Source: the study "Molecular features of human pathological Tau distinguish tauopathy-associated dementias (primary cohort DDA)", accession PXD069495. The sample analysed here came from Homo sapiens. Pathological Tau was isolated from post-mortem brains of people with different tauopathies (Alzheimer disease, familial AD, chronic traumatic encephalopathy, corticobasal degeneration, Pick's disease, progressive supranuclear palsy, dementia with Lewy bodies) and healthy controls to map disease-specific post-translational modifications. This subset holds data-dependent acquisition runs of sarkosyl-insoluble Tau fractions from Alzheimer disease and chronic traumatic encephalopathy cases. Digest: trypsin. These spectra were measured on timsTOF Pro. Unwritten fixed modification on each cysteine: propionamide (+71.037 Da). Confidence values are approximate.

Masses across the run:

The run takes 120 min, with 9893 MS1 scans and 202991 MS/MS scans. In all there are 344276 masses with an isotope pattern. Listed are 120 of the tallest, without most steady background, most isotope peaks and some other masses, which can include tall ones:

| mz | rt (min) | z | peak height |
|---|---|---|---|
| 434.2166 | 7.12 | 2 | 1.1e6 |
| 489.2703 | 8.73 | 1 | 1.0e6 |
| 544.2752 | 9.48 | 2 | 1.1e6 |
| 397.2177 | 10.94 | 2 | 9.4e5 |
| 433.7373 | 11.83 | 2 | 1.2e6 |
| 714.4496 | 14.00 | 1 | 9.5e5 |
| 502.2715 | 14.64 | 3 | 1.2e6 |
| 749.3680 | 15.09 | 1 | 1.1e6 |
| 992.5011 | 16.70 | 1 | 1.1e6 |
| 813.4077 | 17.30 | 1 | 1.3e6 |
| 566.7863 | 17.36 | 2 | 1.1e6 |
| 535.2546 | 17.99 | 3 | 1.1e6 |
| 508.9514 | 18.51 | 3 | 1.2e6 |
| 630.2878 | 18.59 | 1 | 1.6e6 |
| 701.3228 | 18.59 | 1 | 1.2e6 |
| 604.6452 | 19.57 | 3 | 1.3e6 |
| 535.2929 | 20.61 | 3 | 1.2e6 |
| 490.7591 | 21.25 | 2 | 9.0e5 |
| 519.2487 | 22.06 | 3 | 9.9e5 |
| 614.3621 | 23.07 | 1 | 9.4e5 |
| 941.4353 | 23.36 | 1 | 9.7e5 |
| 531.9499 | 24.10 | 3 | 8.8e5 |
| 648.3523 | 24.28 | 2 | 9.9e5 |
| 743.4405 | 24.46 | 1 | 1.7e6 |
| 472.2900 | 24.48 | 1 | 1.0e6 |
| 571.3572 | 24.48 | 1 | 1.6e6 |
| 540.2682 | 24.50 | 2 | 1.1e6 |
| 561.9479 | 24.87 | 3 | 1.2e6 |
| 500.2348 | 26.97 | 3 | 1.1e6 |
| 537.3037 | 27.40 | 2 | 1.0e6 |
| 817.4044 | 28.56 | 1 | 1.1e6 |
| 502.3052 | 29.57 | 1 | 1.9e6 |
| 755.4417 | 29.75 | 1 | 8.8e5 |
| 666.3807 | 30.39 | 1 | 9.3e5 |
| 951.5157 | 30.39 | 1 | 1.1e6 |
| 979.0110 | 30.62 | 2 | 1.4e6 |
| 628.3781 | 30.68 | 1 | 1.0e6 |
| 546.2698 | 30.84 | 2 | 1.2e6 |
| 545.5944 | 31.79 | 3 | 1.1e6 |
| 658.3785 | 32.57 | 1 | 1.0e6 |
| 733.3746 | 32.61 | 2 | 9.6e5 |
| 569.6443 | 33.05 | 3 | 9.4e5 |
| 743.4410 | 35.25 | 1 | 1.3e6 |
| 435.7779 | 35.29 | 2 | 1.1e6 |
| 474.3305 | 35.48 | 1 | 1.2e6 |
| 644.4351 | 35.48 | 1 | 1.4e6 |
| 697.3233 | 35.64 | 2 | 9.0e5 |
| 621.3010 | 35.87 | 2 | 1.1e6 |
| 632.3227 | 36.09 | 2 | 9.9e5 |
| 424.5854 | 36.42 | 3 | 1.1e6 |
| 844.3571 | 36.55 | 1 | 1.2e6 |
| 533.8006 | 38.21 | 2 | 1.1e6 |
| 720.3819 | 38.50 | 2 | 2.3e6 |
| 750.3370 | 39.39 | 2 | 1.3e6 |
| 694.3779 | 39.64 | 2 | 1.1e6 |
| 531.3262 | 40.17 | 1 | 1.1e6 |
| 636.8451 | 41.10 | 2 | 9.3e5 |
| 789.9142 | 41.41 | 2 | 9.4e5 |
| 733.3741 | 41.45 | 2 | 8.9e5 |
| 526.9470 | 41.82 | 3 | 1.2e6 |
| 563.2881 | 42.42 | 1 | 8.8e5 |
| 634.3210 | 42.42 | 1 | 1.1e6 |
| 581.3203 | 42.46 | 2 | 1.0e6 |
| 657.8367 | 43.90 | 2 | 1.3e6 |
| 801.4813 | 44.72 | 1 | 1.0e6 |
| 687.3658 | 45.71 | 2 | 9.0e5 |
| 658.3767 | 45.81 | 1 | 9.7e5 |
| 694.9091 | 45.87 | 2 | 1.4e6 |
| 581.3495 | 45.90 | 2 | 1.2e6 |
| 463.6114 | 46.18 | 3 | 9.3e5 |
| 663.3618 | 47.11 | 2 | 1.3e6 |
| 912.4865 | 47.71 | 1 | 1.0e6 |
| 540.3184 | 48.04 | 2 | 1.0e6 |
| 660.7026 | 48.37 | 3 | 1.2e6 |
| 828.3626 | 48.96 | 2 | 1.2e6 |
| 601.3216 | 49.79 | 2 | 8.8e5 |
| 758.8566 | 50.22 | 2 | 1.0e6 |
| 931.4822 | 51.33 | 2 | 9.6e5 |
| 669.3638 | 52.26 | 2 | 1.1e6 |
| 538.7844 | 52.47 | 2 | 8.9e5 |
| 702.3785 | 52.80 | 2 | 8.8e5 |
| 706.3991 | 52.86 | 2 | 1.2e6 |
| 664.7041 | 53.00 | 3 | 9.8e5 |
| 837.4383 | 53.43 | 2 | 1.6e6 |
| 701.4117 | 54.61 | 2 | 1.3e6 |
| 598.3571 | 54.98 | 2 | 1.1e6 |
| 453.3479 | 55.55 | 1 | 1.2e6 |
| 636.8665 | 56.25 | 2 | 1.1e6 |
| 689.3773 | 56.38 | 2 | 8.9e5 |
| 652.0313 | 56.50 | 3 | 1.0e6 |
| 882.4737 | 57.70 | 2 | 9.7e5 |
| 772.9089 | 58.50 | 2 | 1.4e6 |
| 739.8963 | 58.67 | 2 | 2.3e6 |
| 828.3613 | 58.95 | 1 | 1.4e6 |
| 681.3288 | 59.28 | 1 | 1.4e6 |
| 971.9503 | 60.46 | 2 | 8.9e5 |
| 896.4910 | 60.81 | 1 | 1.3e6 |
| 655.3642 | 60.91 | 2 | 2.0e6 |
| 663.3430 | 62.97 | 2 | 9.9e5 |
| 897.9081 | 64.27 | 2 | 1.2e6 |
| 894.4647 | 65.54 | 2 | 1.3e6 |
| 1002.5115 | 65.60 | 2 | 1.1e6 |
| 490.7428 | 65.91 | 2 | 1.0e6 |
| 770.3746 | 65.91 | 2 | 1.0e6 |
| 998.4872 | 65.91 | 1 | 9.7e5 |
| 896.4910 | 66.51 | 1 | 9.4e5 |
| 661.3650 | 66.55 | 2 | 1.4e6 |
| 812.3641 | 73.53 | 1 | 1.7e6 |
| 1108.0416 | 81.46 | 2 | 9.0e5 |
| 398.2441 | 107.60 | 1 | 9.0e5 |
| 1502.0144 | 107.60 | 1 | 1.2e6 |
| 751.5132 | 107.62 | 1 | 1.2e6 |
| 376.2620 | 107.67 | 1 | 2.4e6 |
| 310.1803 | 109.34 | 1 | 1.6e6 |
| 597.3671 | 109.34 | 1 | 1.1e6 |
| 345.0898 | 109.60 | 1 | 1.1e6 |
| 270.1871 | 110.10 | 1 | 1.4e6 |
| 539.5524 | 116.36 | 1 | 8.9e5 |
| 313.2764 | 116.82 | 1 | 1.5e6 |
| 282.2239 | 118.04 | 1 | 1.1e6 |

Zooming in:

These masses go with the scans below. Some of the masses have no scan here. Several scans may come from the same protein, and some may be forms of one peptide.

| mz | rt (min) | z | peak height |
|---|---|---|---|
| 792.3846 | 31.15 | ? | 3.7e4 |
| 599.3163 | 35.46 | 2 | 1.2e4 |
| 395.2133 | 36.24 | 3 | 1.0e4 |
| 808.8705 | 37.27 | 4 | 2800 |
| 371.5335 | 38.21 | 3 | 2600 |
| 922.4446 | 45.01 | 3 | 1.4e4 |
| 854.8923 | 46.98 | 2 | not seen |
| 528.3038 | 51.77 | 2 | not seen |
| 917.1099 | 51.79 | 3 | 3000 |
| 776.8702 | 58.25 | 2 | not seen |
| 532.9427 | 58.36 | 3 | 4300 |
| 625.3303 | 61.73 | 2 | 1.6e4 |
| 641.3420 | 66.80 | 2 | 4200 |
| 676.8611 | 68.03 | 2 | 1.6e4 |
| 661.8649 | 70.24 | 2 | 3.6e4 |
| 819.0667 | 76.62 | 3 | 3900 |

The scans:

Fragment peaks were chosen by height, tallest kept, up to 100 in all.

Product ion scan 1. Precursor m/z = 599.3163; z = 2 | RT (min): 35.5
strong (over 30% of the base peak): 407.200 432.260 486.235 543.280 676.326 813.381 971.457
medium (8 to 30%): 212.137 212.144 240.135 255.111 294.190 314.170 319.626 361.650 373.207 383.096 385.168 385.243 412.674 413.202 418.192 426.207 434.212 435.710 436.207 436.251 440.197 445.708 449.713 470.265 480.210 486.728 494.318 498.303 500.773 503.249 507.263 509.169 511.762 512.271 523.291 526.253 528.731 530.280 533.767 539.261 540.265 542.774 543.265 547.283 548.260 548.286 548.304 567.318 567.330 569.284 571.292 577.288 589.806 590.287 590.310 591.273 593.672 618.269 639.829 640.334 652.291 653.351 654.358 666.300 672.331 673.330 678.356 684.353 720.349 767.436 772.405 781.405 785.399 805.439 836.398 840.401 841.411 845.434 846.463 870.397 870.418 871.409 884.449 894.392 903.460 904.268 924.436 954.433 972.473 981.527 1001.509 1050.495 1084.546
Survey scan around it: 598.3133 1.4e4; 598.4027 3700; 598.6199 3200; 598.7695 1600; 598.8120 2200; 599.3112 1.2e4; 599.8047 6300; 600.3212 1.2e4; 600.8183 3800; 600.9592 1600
Proposed peptide: LLTGHEDGTVR (firm)
Source protein: Lethal(2) giant larvae protein homolog 1 (LLGL1, Q15334) (or a close relative)
Fragment matches: y(9) = 971.457, y(6) = 676.326, y(9)++ = 486.235, y(7)++ = 407.200, y(7) = 813.381, y(4) = 432.260, y(10)++ = 542.774, precursor-H2O++ = 590.310, y(8) = 870.397, y(8)++ = 435.710, b(9) = 924.436, y(9)-NH3 = 954.433, y(10)-H2O++ = 533.767, y(5) = 547.283, b(4) = 385.243, y(10) = 1084.546, b(10)-H2O++ = 503.249

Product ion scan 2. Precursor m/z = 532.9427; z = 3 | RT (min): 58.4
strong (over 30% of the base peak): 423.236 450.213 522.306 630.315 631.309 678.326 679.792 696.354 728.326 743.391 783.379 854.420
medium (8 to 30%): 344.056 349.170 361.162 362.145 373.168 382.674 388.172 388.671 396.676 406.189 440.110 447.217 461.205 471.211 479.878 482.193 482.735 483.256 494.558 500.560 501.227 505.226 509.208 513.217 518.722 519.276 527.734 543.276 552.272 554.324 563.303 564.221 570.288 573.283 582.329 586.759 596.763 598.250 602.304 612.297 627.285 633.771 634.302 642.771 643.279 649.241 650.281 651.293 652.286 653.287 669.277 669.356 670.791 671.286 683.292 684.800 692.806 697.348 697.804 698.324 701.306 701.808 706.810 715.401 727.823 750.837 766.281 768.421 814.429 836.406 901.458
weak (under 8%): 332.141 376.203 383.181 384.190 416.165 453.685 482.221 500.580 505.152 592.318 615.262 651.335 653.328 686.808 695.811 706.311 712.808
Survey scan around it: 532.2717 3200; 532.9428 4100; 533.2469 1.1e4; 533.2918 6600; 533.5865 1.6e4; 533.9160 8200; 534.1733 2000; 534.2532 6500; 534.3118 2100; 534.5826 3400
Proposed peptide: KEDISGIASCVFTR (firm)
Source protein: Lethal(2) giant larvae protein homolog 1 (LLGL1, Q15334)
Fragment matches: y(6) = 783.379, b(6) = 630.315, y(4) = 522.306, y(5) = 696.354, y(5)-H2O = 678.326, y(3) = 423.236, b(7) = 743.391, y(7) = 854.420, b(5) = 573.283, b(8) = 814.429, b(6)-H2O = 612.297, b(9) = 901.458, a(7) = 715.401, b(3) = 373.168, y(7)-H2O = 836.406

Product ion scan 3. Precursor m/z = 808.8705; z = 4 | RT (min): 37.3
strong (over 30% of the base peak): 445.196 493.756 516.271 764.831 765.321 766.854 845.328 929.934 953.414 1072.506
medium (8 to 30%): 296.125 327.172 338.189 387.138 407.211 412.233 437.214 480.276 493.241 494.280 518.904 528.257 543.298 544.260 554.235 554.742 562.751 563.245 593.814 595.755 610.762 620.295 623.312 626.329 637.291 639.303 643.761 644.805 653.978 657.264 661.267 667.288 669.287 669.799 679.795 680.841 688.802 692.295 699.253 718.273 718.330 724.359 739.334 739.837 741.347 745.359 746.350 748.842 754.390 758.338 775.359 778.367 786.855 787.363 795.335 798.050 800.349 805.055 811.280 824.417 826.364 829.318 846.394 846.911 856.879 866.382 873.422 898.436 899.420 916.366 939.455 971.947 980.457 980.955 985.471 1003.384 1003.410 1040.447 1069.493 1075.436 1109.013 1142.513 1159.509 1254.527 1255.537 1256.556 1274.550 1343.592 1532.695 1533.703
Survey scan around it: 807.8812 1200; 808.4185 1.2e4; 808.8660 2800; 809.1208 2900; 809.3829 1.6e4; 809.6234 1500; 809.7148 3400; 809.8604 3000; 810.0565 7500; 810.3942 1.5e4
Proposed peptide: TNSDSALHQSTMTPTQPESFSSGSQDVHQK (good)
Source protein: CREB-regulated transcription coactivator 1 (CRTC1, Q6UUV9)
Fragment matches: y(14)++ = 766.854, y(17)++ = 929.934, y(10) = 1072.506, y(3) = 412.233, y(18)++ 13C = 980.955, y(17)+++ = 620.295, y(8) = 898.436, b(11) = 1142.513, y(6) = 754.390, b(12)-H2O = 1255.537, y(9) = 985.471, y(14)-NH3++ = 758.338, y(9)++ = 493.241, y(18)++ = 980.457, y(13)++ = 718.330, b(11)-NH3++ = 563.245, b(15)++ = 786.855, b(8) = 826.364, y(5) = 626.329, b(22)-NH3++ = 1159.509, y(18)+++ = 653.978, y(18)-NH3++ = 971.947, y(12)-H2O++ = 644.805, y(4)-NH3 = 494.280, b(11)-H2O++ = 562.751, y(14) = 1532.695, b(17)++ = 899.420

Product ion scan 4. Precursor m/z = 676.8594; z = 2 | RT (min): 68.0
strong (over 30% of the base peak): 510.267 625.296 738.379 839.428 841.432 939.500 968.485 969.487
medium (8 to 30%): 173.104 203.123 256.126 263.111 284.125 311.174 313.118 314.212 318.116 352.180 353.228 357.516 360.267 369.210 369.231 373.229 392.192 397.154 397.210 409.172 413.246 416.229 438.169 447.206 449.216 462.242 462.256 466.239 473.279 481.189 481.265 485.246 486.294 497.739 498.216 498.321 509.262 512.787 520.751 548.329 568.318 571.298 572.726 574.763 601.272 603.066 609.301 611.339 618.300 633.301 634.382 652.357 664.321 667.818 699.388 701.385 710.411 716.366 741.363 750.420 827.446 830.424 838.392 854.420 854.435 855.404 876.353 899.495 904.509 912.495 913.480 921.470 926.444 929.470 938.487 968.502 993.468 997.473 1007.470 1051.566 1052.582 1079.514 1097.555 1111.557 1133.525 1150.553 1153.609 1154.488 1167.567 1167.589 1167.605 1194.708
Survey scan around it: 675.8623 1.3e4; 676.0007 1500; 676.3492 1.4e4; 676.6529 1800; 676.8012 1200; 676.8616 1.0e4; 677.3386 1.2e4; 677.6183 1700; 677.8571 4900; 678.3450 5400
Proposed peptide: AETLVTLDFTSR (firm)
Source protein: Lethal(2) giant larvae protein homolog 1 (LLGL1, Q15334)
Fragment matches: y(7) = 839.428, y(6) = 738.379, y(4) = 510.267, y(5) = 625.296, y(8) = 938.487, b(3)-H2O = 284.125, b(4)-H2O = 397.210, b(7)-H2O = 710.411, y(9) = 1051.566, y(8)-NH3 = 921.470

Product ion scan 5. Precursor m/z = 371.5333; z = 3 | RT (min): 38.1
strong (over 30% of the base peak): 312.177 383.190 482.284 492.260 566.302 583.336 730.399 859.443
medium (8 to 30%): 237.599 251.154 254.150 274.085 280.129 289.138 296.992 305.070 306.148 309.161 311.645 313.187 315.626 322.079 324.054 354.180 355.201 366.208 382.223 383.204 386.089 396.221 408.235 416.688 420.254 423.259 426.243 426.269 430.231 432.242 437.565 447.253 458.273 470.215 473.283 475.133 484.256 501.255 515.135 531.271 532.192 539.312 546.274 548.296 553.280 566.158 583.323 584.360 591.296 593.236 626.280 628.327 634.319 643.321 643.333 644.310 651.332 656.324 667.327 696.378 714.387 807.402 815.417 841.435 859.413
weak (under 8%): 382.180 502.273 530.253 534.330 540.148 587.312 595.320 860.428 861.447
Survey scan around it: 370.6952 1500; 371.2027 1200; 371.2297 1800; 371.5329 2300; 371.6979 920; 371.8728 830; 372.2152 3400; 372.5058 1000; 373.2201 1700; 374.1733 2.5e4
Proposed peptide: PGVEFTGLHR (firm)
Source protein: Lethal(2) giant larvae protein homolog 1 (LLGL1, Q15334)
Fragment matches: y(4) = 482.284, y(5) = 583.336, y(5)-NH3 = 566.302, y(7) = 859.443, y(6) = 730.399, y(2) = 312.177, b(4) = 383.190, b(3) = 254.150, y(7)-H2O = 841.435, y(3)-NH3 = 408.235

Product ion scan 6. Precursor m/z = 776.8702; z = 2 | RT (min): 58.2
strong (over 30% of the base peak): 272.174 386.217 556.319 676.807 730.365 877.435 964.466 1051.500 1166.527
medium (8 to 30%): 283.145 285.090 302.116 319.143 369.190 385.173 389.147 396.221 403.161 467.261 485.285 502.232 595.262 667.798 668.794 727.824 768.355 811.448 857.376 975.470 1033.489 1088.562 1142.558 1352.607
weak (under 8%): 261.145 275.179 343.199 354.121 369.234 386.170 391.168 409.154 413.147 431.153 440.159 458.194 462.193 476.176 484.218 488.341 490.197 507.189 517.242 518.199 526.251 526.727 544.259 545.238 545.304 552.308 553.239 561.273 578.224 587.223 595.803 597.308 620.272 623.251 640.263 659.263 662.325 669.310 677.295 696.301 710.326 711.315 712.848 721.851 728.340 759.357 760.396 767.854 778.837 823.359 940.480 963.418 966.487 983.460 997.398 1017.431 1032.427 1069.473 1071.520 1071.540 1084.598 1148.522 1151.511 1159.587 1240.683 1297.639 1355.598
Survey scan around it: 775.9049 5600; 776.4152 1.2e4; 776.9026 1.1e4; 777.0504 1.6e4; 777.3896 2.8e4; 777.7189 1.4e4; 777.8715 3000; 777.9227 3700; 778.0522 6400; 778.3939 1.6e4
Proposed peptide: VTWDSSFCAVNPR (firm)
Source protein: Coronin-1C (CORO1C, Q9ULV4)
Fragment matches: y(6) = 730.365, y(10) = 1166.527, y(9) = 1051.500, y(7) = 877.435, y(8) = 964.466, y(5) = 556.319, y(3) = 386.217, y(11)++ = 676.807, y(2) = 272.174, y(11) = 1352.607, b(4) = 502.232, b(3)-H2O = 369.190, y(4) = 485.285, int. TWD = 403.161, int. WD = 302.116, y(11)-H2O++ = 667.798, y(9)-H2O = 1033.489, precursor-NH3++ = 768.355, int. WDS = 389.147, int. SFC = 409.154, b(7) = 823.359, y(9)++ = 526.251, b(8) = 997.398, int. WDSS = 476.176, int. TWDS = 490.197, precursor-H2O++ = 767.854, b(4)-H2O = 484.218, y(9)-H2O++ = 517.242, y(10)-H2O = 1148.522

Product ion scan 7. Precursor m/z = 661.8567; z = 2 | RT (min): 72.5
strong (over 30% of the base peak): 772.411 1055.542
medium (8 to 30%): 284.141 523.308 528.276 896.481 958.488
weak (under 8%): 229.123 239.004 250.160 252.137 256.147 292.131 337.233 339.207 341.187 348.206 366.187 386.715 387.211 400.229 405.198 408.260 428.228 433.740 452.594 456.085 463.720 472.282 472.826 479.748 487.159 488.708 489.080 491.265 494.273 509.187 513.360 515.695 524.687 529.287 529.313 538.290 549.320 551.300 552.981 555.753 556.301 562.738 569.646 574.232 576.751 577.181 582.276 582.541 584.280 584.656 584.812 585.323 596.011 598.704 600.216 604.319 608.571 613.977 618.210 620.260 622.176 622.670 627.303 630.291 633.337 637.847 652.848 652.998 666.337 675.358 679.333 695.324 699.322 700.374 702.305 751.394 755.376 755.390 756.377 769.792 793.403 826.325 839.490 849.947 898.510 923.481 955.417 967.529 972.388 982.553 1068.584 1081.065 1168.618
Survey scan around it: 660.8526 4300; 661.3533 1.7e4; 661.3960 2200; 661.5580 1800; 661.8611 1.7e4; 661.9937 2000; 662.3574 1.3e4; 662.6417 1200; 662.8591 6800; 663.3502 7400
Proposed peptide: GPLPWPAGFQPR (firm)
Source protein: Lethal(2) giant larvae protein homolog 1 (LLGL1, Q15334)
Fragment matches: y(7) = 772.411, y(9) = 1055.542, y(9)++ = 528.276, int. PW = 284.141, y(8) = 958.488, y(5) = 604.319, b(5) = 551.300, y(6) = 675.358, y(8)++ = 479.748, y(10) = 1168.618, y(3) = 400.229, y(10)++ = 584.812, b(9) = 923.481, y(7)++ = 386.715, y(4)-H2O = 529.287, b(3)-H2O = 250.160, int. PLPW = 494.273, y(7)-NH3 = 755.390, precursor-H2O++ = 652.848, y(11)++ = 633.337

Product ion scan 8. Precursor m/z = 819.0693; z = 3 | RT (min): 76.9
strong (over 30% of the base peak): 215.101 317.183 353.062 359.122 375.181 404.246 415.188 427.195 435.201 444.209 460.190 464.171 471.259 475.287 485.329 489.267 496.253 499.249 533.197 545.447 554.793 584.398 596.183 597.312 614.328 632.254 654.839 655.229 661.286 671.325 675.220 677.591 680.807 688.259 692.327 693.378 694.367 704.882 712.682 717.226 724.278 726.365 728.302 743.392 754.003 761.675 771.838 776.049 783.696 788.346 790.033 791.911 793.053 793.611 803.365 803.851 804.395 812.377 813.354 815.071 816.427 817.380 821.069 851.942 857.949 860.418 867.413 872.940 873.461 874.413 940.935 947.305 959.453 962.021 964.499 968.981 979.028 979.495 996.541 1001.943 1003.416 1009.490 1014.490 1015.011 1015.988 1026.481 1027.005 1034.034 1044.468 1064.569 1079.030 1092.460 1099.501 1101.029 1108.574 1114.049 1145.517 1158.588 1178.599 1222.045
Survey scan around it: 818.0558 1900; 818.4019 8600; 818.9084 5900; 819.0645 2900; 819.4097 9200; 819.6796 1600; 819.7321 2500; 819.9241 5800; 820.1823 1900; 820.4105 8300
Proposed peptide: DLAQAPDMQGGHAVLIASEEQFK (good)
Source protein: Lethal(2) giant larvae protein homolog 1 (LLGL1, Q15334)
Fragment matches: y(19)++ = 1014.490, y(21)++ = 1114.049, b(5) = 499.249, a(5) = 471.259, y(14)++ = 743.392, y(6)-H2O++ = 375.181, y(16)++ = 872.940, y(9) = 1064.569

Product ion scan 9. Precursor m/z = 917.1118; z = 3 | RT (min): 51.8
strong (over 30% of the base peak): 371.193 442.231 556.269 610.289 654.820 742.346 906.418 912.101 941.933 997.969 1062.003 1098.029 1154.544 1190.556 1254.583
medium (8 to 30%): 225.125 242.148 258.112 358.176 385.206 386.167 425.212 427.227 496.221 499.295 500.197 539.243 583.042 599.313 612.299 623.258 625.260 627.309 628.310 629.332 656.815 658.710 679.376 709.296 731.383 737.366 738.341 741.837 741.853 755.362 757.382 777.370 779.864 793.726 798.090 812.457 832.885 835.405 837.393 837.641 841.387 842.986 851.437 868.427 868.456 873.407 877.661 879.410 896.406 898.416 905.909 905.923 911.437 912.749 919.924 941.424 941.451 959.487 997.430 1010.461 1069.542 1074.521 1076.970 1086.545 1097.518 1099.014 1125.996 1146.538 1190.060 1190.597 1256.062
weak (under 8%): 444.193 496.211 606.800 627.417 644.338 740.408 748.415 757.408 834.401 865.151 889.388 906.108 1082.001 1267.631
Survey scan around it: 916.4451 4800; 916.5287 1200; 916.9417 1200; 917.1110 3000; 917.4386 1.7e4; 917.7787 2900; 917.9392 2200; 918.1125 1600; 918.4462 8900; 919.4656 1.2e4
Proposed peptide: LQEANAQLAEQACPHDVEMTPVQR (firm)
Source protein: Lethal(2) giant larvae protein homolog 1 (LLGL1, Q15334)
Fragment matches: y(22)++ = 1254.583, y(18)++ = 1062.003, b(3) = 371.193, y(20)++ = 1154.544, y(11)++ = 654.820, b(5) = 556.269, y(17)++ = 997.969, y(15)++ 13C = 906.418, b(6)-NH3 = 610.289, b(4) = 442.231, y(21)++ 13C = 1190.556, y(4) = 499.295, precursor-NH3+++ = 911.437, y(23)+++ = 879.410, b(6) = 627.309, y(19)++ = 1097.518, y(21)++ = 1190.060, b(2)-NH3 = 225.125, b(7)-NH3 = 738.341, y(14)++ = 841.387, b(7) = 755.362, y(15)++ = 905.909, a(6) = 599.313, y(6) = 731.383, b(8)-NH3 = 851.437, y(13)++ = 777.370, y(12)++ = 741.853, b(8) = 868.456, y(16)++ = 941.424, b(2) = 242.148, y(9) = 1074.521, b(20)++ = 1125.996, y(8) = 959.487, b(5)-NH3 = 539.243, int. EANA = 386.167, int. NAQL = 427.227, y(14)-NH3++ = 832.885, int. PHDVEM = 709.296, b(7)-H2O = 737.366, b(12) = 1267.631

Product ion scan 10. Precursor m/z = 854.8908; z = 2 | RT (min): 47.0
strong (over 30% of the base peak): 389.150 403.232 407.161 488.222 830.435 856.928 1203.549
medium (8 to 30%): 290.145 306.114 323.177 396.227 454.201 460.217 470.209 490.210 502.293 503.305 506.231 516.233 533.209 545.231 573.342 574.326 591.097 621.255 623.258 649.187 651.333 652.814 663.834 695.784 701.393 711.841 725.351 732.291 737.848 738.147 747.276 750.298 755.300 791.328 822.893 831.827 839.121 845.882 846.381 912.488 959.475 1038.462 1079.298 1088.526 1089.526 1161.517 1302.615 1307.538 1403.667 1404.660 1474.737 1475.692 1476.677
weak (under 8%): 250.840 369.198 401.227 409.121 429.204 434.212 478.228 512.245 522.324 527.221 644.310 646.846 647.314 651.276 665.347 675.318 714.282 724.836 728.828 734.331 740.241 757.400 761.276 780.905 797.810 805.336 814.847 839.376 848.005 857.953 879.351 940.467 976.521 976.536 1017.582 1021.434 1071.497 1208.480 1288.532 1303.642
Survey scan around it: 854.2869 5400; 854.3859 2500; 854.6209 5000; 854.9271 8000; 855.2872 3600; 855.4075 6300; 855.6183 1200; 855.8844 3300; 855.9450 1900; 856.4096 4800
Proposed peptide: SM[Oxidation]ATVDEEEQAVLDR (firm)
Source protein: NudC domain-containing protein 3 (NUDCD3, Q8IVD9)
Fragment matches: y(10) = 1203.549, y(3) = 403.232, b(5)-H2O = 488.222, b(4)-H2O = 389.150, y(7) = 830.435, b(4) = 407.161, y(5) = 573.342, b(5) = 506.231, y(11) = 1302.615, precursor-NH3++ = 846.381, y(8) = 959.475, y(6) = 701.393, y(4) = 502.293, b(7) = 750.298, b(3) = 306.114, precursor-CH4SO++ = 822.893, b(6) = 621.255, b(7)-H2O = 732.291, y(9) = 1088.526, precursor-H2O++ = 845.882, y(2) = 290.145, y(13)++ = 737.848, y(12) 13C = 1404.660, y(12) = 1403.667, b(12)-H2O = 1288.532, b(8) = 879.351, y(9)-NH3 = 1071.497

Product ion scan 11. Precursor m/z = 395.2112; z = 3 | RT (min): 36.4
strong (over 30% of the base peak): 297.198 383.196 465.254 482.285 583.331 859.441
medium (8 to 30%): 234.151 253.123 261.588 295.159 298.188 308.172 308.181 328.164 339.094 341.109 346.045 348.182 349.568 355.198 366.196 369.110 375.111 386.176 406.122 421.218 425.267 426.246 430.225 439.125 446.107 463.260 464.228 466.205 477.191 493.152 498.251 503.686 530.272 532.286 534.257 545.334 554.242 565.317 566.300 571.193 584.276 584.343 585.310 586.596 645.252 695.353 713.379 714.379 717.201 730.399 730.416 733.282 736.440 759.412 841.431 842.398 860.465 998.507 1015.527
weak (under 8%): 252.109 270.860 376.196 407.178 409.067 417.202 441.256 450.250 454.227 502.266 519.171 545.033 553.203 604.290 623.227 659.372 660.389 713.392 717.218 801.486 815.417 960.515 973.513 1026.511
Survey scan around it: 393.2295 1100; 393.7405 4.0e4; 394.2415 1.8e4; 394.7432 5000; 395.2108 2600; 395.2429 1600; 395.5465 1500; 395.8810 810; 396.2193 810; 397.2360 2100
Against scan 5, the neutral mass is about 71.03 Da heavier. Recurring here: that scan's y(4), y(5), y(6) and y(7). Moved by the same mass: scan 5's b(4) to 454.227 (b(5) here).
Proposed peptide: APGVEFTGLHR (firm)
Source protein: Lethal(2) giant larvae protein homolog 1 (LLGL1, Q15334)
Fragment matches: y(4) = 482.285, y(5) = 583.331, y(7) = 859.441, y(4)-NH3 = 465.254, y(6) = 730.399, y(9) = 1015.527, y(7)-H2O++ = 421.218, y(5)-NH3 = 566.300, y(7)++ = 430.225, y(6)-NH3 = 713.379, y(7)-H2O = 841.431, y(3) = 425.267, int. GLH = 308.172, y(9)-NH3 = 998.507, y(5)-H2O = 565.317, b(5) = 454.227

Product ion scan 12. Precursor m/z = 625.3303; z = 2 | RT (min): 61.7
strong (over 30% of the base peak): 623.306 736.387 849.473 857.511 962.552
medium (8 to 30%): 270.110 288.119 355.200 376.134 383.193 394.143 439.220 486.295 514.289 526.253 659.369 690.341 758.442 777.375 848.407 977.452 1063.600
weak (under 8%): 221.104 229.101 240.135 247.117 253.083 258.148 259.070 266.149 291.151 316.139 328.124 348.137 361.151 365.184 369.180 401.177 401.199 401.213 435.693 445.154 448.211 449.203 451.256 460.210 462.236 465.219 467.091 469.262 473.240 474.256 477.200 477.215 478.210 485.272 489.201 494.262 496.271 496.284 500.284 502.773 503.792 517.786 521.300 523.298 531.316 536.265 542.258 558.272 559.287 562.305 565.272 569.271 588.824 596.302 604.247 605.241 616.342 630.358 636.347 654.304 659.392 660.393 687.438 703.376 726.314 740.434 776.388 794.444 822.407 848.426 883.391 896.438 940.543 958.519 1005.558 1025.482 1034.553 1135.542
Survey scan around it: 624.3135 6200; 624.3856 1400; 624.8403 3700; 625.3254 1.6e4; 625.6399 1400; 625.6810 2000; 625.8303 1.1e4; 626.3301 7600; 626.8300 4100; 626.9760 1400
Proposed peptide: DATLLLPSYEK (good)
Source protein: Probable E3 ubiquitin-protein ligase DTX3 (DTX3, Q8N9I9)
Fragment matches: y(5) = 623.306, y(6) = 736.387, y(7) = 849.473, y(8) = 962.552, b(3) = 288.119, b(4)-H2O = 383.193, y(4) = 526.253, a(5) = 486.295, b(5) = 514.289, b(3)-H2O = 270.110, y(9) = 1063.600, y(3) = 439.220, b(4) = 401.199, precursor-H2O++ = 616.342, y(2)-H2O = 258.148, b(5)-H2O = 496.271, int. PSYE = 477.200, y(9)-H2O++ = 523.298

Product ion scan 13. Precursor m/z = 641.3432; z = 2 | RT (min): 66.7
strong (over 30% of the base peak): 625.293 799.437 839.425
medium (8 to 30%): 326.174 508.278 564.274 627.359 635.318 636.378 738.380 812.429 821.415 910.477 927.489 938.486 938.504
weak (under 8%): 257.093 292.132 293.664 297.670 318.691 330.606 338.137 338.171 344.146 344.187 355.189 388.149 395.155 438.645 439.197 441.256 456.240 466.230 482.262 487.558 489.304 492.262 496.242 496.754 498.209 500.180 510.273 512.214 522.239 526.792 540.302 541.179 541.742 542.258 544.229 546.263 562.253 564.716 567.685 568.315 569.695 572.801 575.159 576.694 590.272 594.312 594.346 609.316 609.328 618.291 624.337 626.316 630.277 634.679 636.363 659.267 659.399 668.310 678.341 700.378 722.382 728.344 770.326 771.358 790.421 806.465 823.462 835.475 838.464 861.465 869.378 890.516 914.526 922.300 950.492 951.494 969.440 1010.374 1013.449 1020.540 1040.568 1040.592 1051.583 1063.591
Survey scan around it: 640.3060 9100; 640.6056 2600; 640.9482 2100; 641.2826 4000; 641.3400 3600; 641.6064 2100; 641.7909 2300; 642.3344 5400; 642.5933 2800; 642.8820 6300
Relative to scan 4, this peptide measures about 71.03 Da lighter. Shared peaks include scan 4's y(4), y(5), y(6), y(7), y(8) and y(9).
Proposed peptide: ETLVTLDFTSR (firm)
Source protein: Lethal(2) giant larvae protein homolog 1 (LLGL1, Q15334)
Fragment matches: y(7) = 839.425, y(5) = 625.293, y(6) = 738.380, b(3)-H2O = 326.174, y(7)-H2O = 821.415, y(8) = 938.486, y(9) = 1051.583, b(3) = 344.187, y(4)-H2O = 492.262, b(9) = 1020.540, y(4) = 510.273

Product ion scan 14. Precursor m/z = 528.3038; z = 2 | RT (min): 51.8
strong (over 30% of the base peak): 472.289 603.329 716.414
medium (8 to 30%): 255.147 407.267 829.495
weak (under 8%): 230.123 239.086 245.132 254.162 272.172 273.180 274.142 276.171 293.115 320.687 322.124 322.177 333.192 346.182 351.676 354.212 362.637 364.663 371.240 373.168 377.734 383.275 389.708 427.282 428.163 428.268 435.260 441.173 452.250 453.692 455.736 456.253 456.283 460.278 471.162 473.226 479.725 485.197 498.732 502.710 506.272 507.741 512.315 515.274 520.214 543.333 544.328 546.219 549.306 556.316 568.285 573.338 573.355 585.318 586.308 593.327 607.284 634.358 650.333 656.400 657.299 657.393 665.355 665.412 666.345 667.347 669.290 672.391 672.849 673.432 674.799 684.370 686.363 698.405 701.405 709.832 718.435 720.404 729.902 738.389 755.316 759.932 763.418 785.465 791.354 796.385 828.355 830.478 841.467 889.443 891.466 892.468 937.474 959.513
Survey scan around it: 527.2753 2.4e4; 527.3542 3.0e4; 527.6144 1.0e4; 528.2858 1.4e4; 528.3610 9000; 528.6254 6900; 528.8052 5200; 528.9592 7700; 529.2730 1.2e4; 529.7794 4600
Proposed peptide: EPIIMTVPR (firm)
Source protein: Coronin-1C (CORO1C, Q9ULV4) (or a close relative)
Fragment matches: y(5) = 603.329, y(6) = 716.414, y(4) = 472.289, y(7) = 829.495, y(2)-NH3 = 255.147, y(3) = 371.240, b(4)-H2O = 435.260, y(5)-H2O = 585.318, y(5)-NH3 = 586.308, y(2) = 272.172, b(3)-H2O = 322.177, y(6)-H2O = 698.405, b(6)-H2O = 667.347, int. IMT = 346.182, y(2)-H2O = 254.162, int. PIIMT = 556.316, int. IM = 245.132, y(3)-NH3 = 354.212

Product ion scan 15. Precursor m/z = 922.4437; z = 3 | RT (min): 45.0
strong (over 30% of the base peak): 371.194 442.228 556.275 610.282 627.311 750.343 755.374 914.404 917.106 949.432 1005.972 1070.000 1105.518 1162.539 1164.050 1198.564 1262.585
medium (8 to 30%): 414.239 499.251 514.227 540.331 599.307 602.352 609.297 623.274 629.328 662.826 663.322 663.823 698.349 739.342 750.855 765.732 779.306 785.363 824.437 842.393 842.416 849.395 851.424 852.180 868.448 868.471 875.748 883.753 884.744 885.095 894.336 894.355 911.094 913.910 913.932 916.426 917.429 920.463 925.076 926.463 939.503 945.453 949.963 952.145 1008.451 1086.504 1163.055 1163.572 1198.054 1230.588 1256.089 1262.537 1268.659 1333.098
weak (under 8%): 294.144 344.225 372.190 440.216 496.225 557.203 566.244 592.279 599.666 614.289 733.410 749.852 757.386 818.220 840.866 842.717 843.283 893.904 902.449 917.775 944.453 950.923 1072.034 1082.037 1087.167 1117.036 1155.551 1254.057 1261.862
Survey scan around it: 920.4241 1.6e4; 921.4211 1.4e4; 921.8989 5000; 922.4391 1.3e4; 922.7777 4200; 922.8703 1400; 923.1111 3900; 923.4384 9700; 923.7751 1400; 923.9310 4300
Relative to scan 9, this peptide measures about 16.00 Da heavier. Shared peaks include scan 9's b(3), b(4), b(5), b(6), b(7) and b(8). Shifted by that mass, divided by the ion's charge: that scan's y(11)++ to 662.826, y(12)++ to 749.852, y(13)++ to 785.363, y(14)++ to 849.395, y(15)++ to 913.910.
Proposed peptide: LQEANAQLAEQACPHDVEM[Oxidation]TPVQR (firm)
Source protein: Lethal(2) giant larvae protein homolog 1 (LLGL1, Q15334)
Fragment matches: y(16)++ = 949.432, y(22)++ = 1262.585, y(17)++ = 1005.972, b(3) = 371.194, y(19)++ = 1105.518, y(21)++ 13C = 1198.564, y(20)++ = 1162.539, y(18)++ = 1070.000, y(15)++ 13C = 914.404, b(6)-NH3 = 610.282, b(6) = 627.311, b(4) = 442.228, b(7) = 755.374, b(5) = 556.275, y(21)++ = 1198.054, y(14)++ = 849.395, y(15)++ = 913.910, y(13)++ = 785.363, y(16)-CH4SO++ = 917.429, b(8)-NH3 = 851.424, precursor-H2O+++ = 916.426, y(11)++ 13C2 = 663.823, y(11)++ 13C = 663.322, b(8) = 868.448, y(11)++ = 662.826, y(23)+++ = 884.744, a(4) = 414.239, y(22)-CH4SO++ = 1230.588, b(6)-H2O = 609.297, b(9) = 939.503, b(17)++ = 945.453, y(14)-NH3++ = 840.866, y(12)++ = 749.852, y(22)-NH3++ = 1254.057, y(10)++ = 614.289

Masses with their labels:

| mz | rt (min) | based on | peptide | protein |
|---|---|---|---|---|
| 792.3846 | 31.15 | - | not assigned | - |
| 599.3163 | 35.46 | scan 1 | LLTGHEDGTVR | LLGL1 (or a close relative) |
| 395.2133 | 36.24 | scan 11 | APGVEFTGLHR | LLGL1 |
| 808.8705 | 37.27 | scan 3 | TNSDSALHQSTMTPTQPESFSSGSQDVHQK | CRTC1 |
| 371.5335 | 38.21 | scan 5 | PGVEFTGLHR | LLGL1 |
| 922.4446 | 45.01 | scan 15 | LQEANAQLAEQACPHDVEM[Oxidation]TPVQR | LLGL1 |
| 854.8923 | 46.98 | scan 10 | SM[Oxidation]ATVDEEEQAVLDR | NUDCD3 |
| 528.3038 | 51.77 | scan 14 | EPIIMTVPR | CORO1C (or a close relative) |
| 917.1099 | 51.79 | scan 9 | LQEANAQLAEQACPHDVEMTPVQR | LLGL1 |
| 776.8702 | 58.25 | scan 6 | VTWDSSFCAVNPR | CORO1C |
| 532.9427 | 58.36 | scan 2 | KEDISGIASCVFTR | LLGL1 |
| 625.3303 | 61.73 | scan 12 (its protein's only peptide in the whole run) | DATLLLPSYEK | DTX3 (rests on one peptide) |
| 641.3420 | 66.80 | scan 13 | ETLVTLDFTSR | LLGL1 |
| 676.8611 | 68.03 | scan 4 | AETLVTLDFTSR | LLGL1 |
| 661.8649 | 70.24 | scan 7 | GPLPWPAGFQPR | LLGL1 |
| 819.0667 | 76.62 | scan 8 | DLAQAPDMQGGHAVLIASEEQFK | LLGL1 |

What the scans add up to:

- Scans 1, 2, 4, 5, 7, 8, 9, 11, 13 and 15: 9 peptides of Lethal(2) giant larvae protein homolog 1 (LLGL1, Q15334). These scans cover residues 63-73, 328-339, 448-458, 579-590, 685-708, 812-834 and 906-919 of its 1064 residues. 1 of the peptides could also come from a close relative.
- Scans 6 and 14: 2 peptides of Coronin-1C (CORO1C, Q9ULV4). These scans cover residues 32-44 and 344-352 of its 474 residues. 1 of the peptides could also come from a close relative.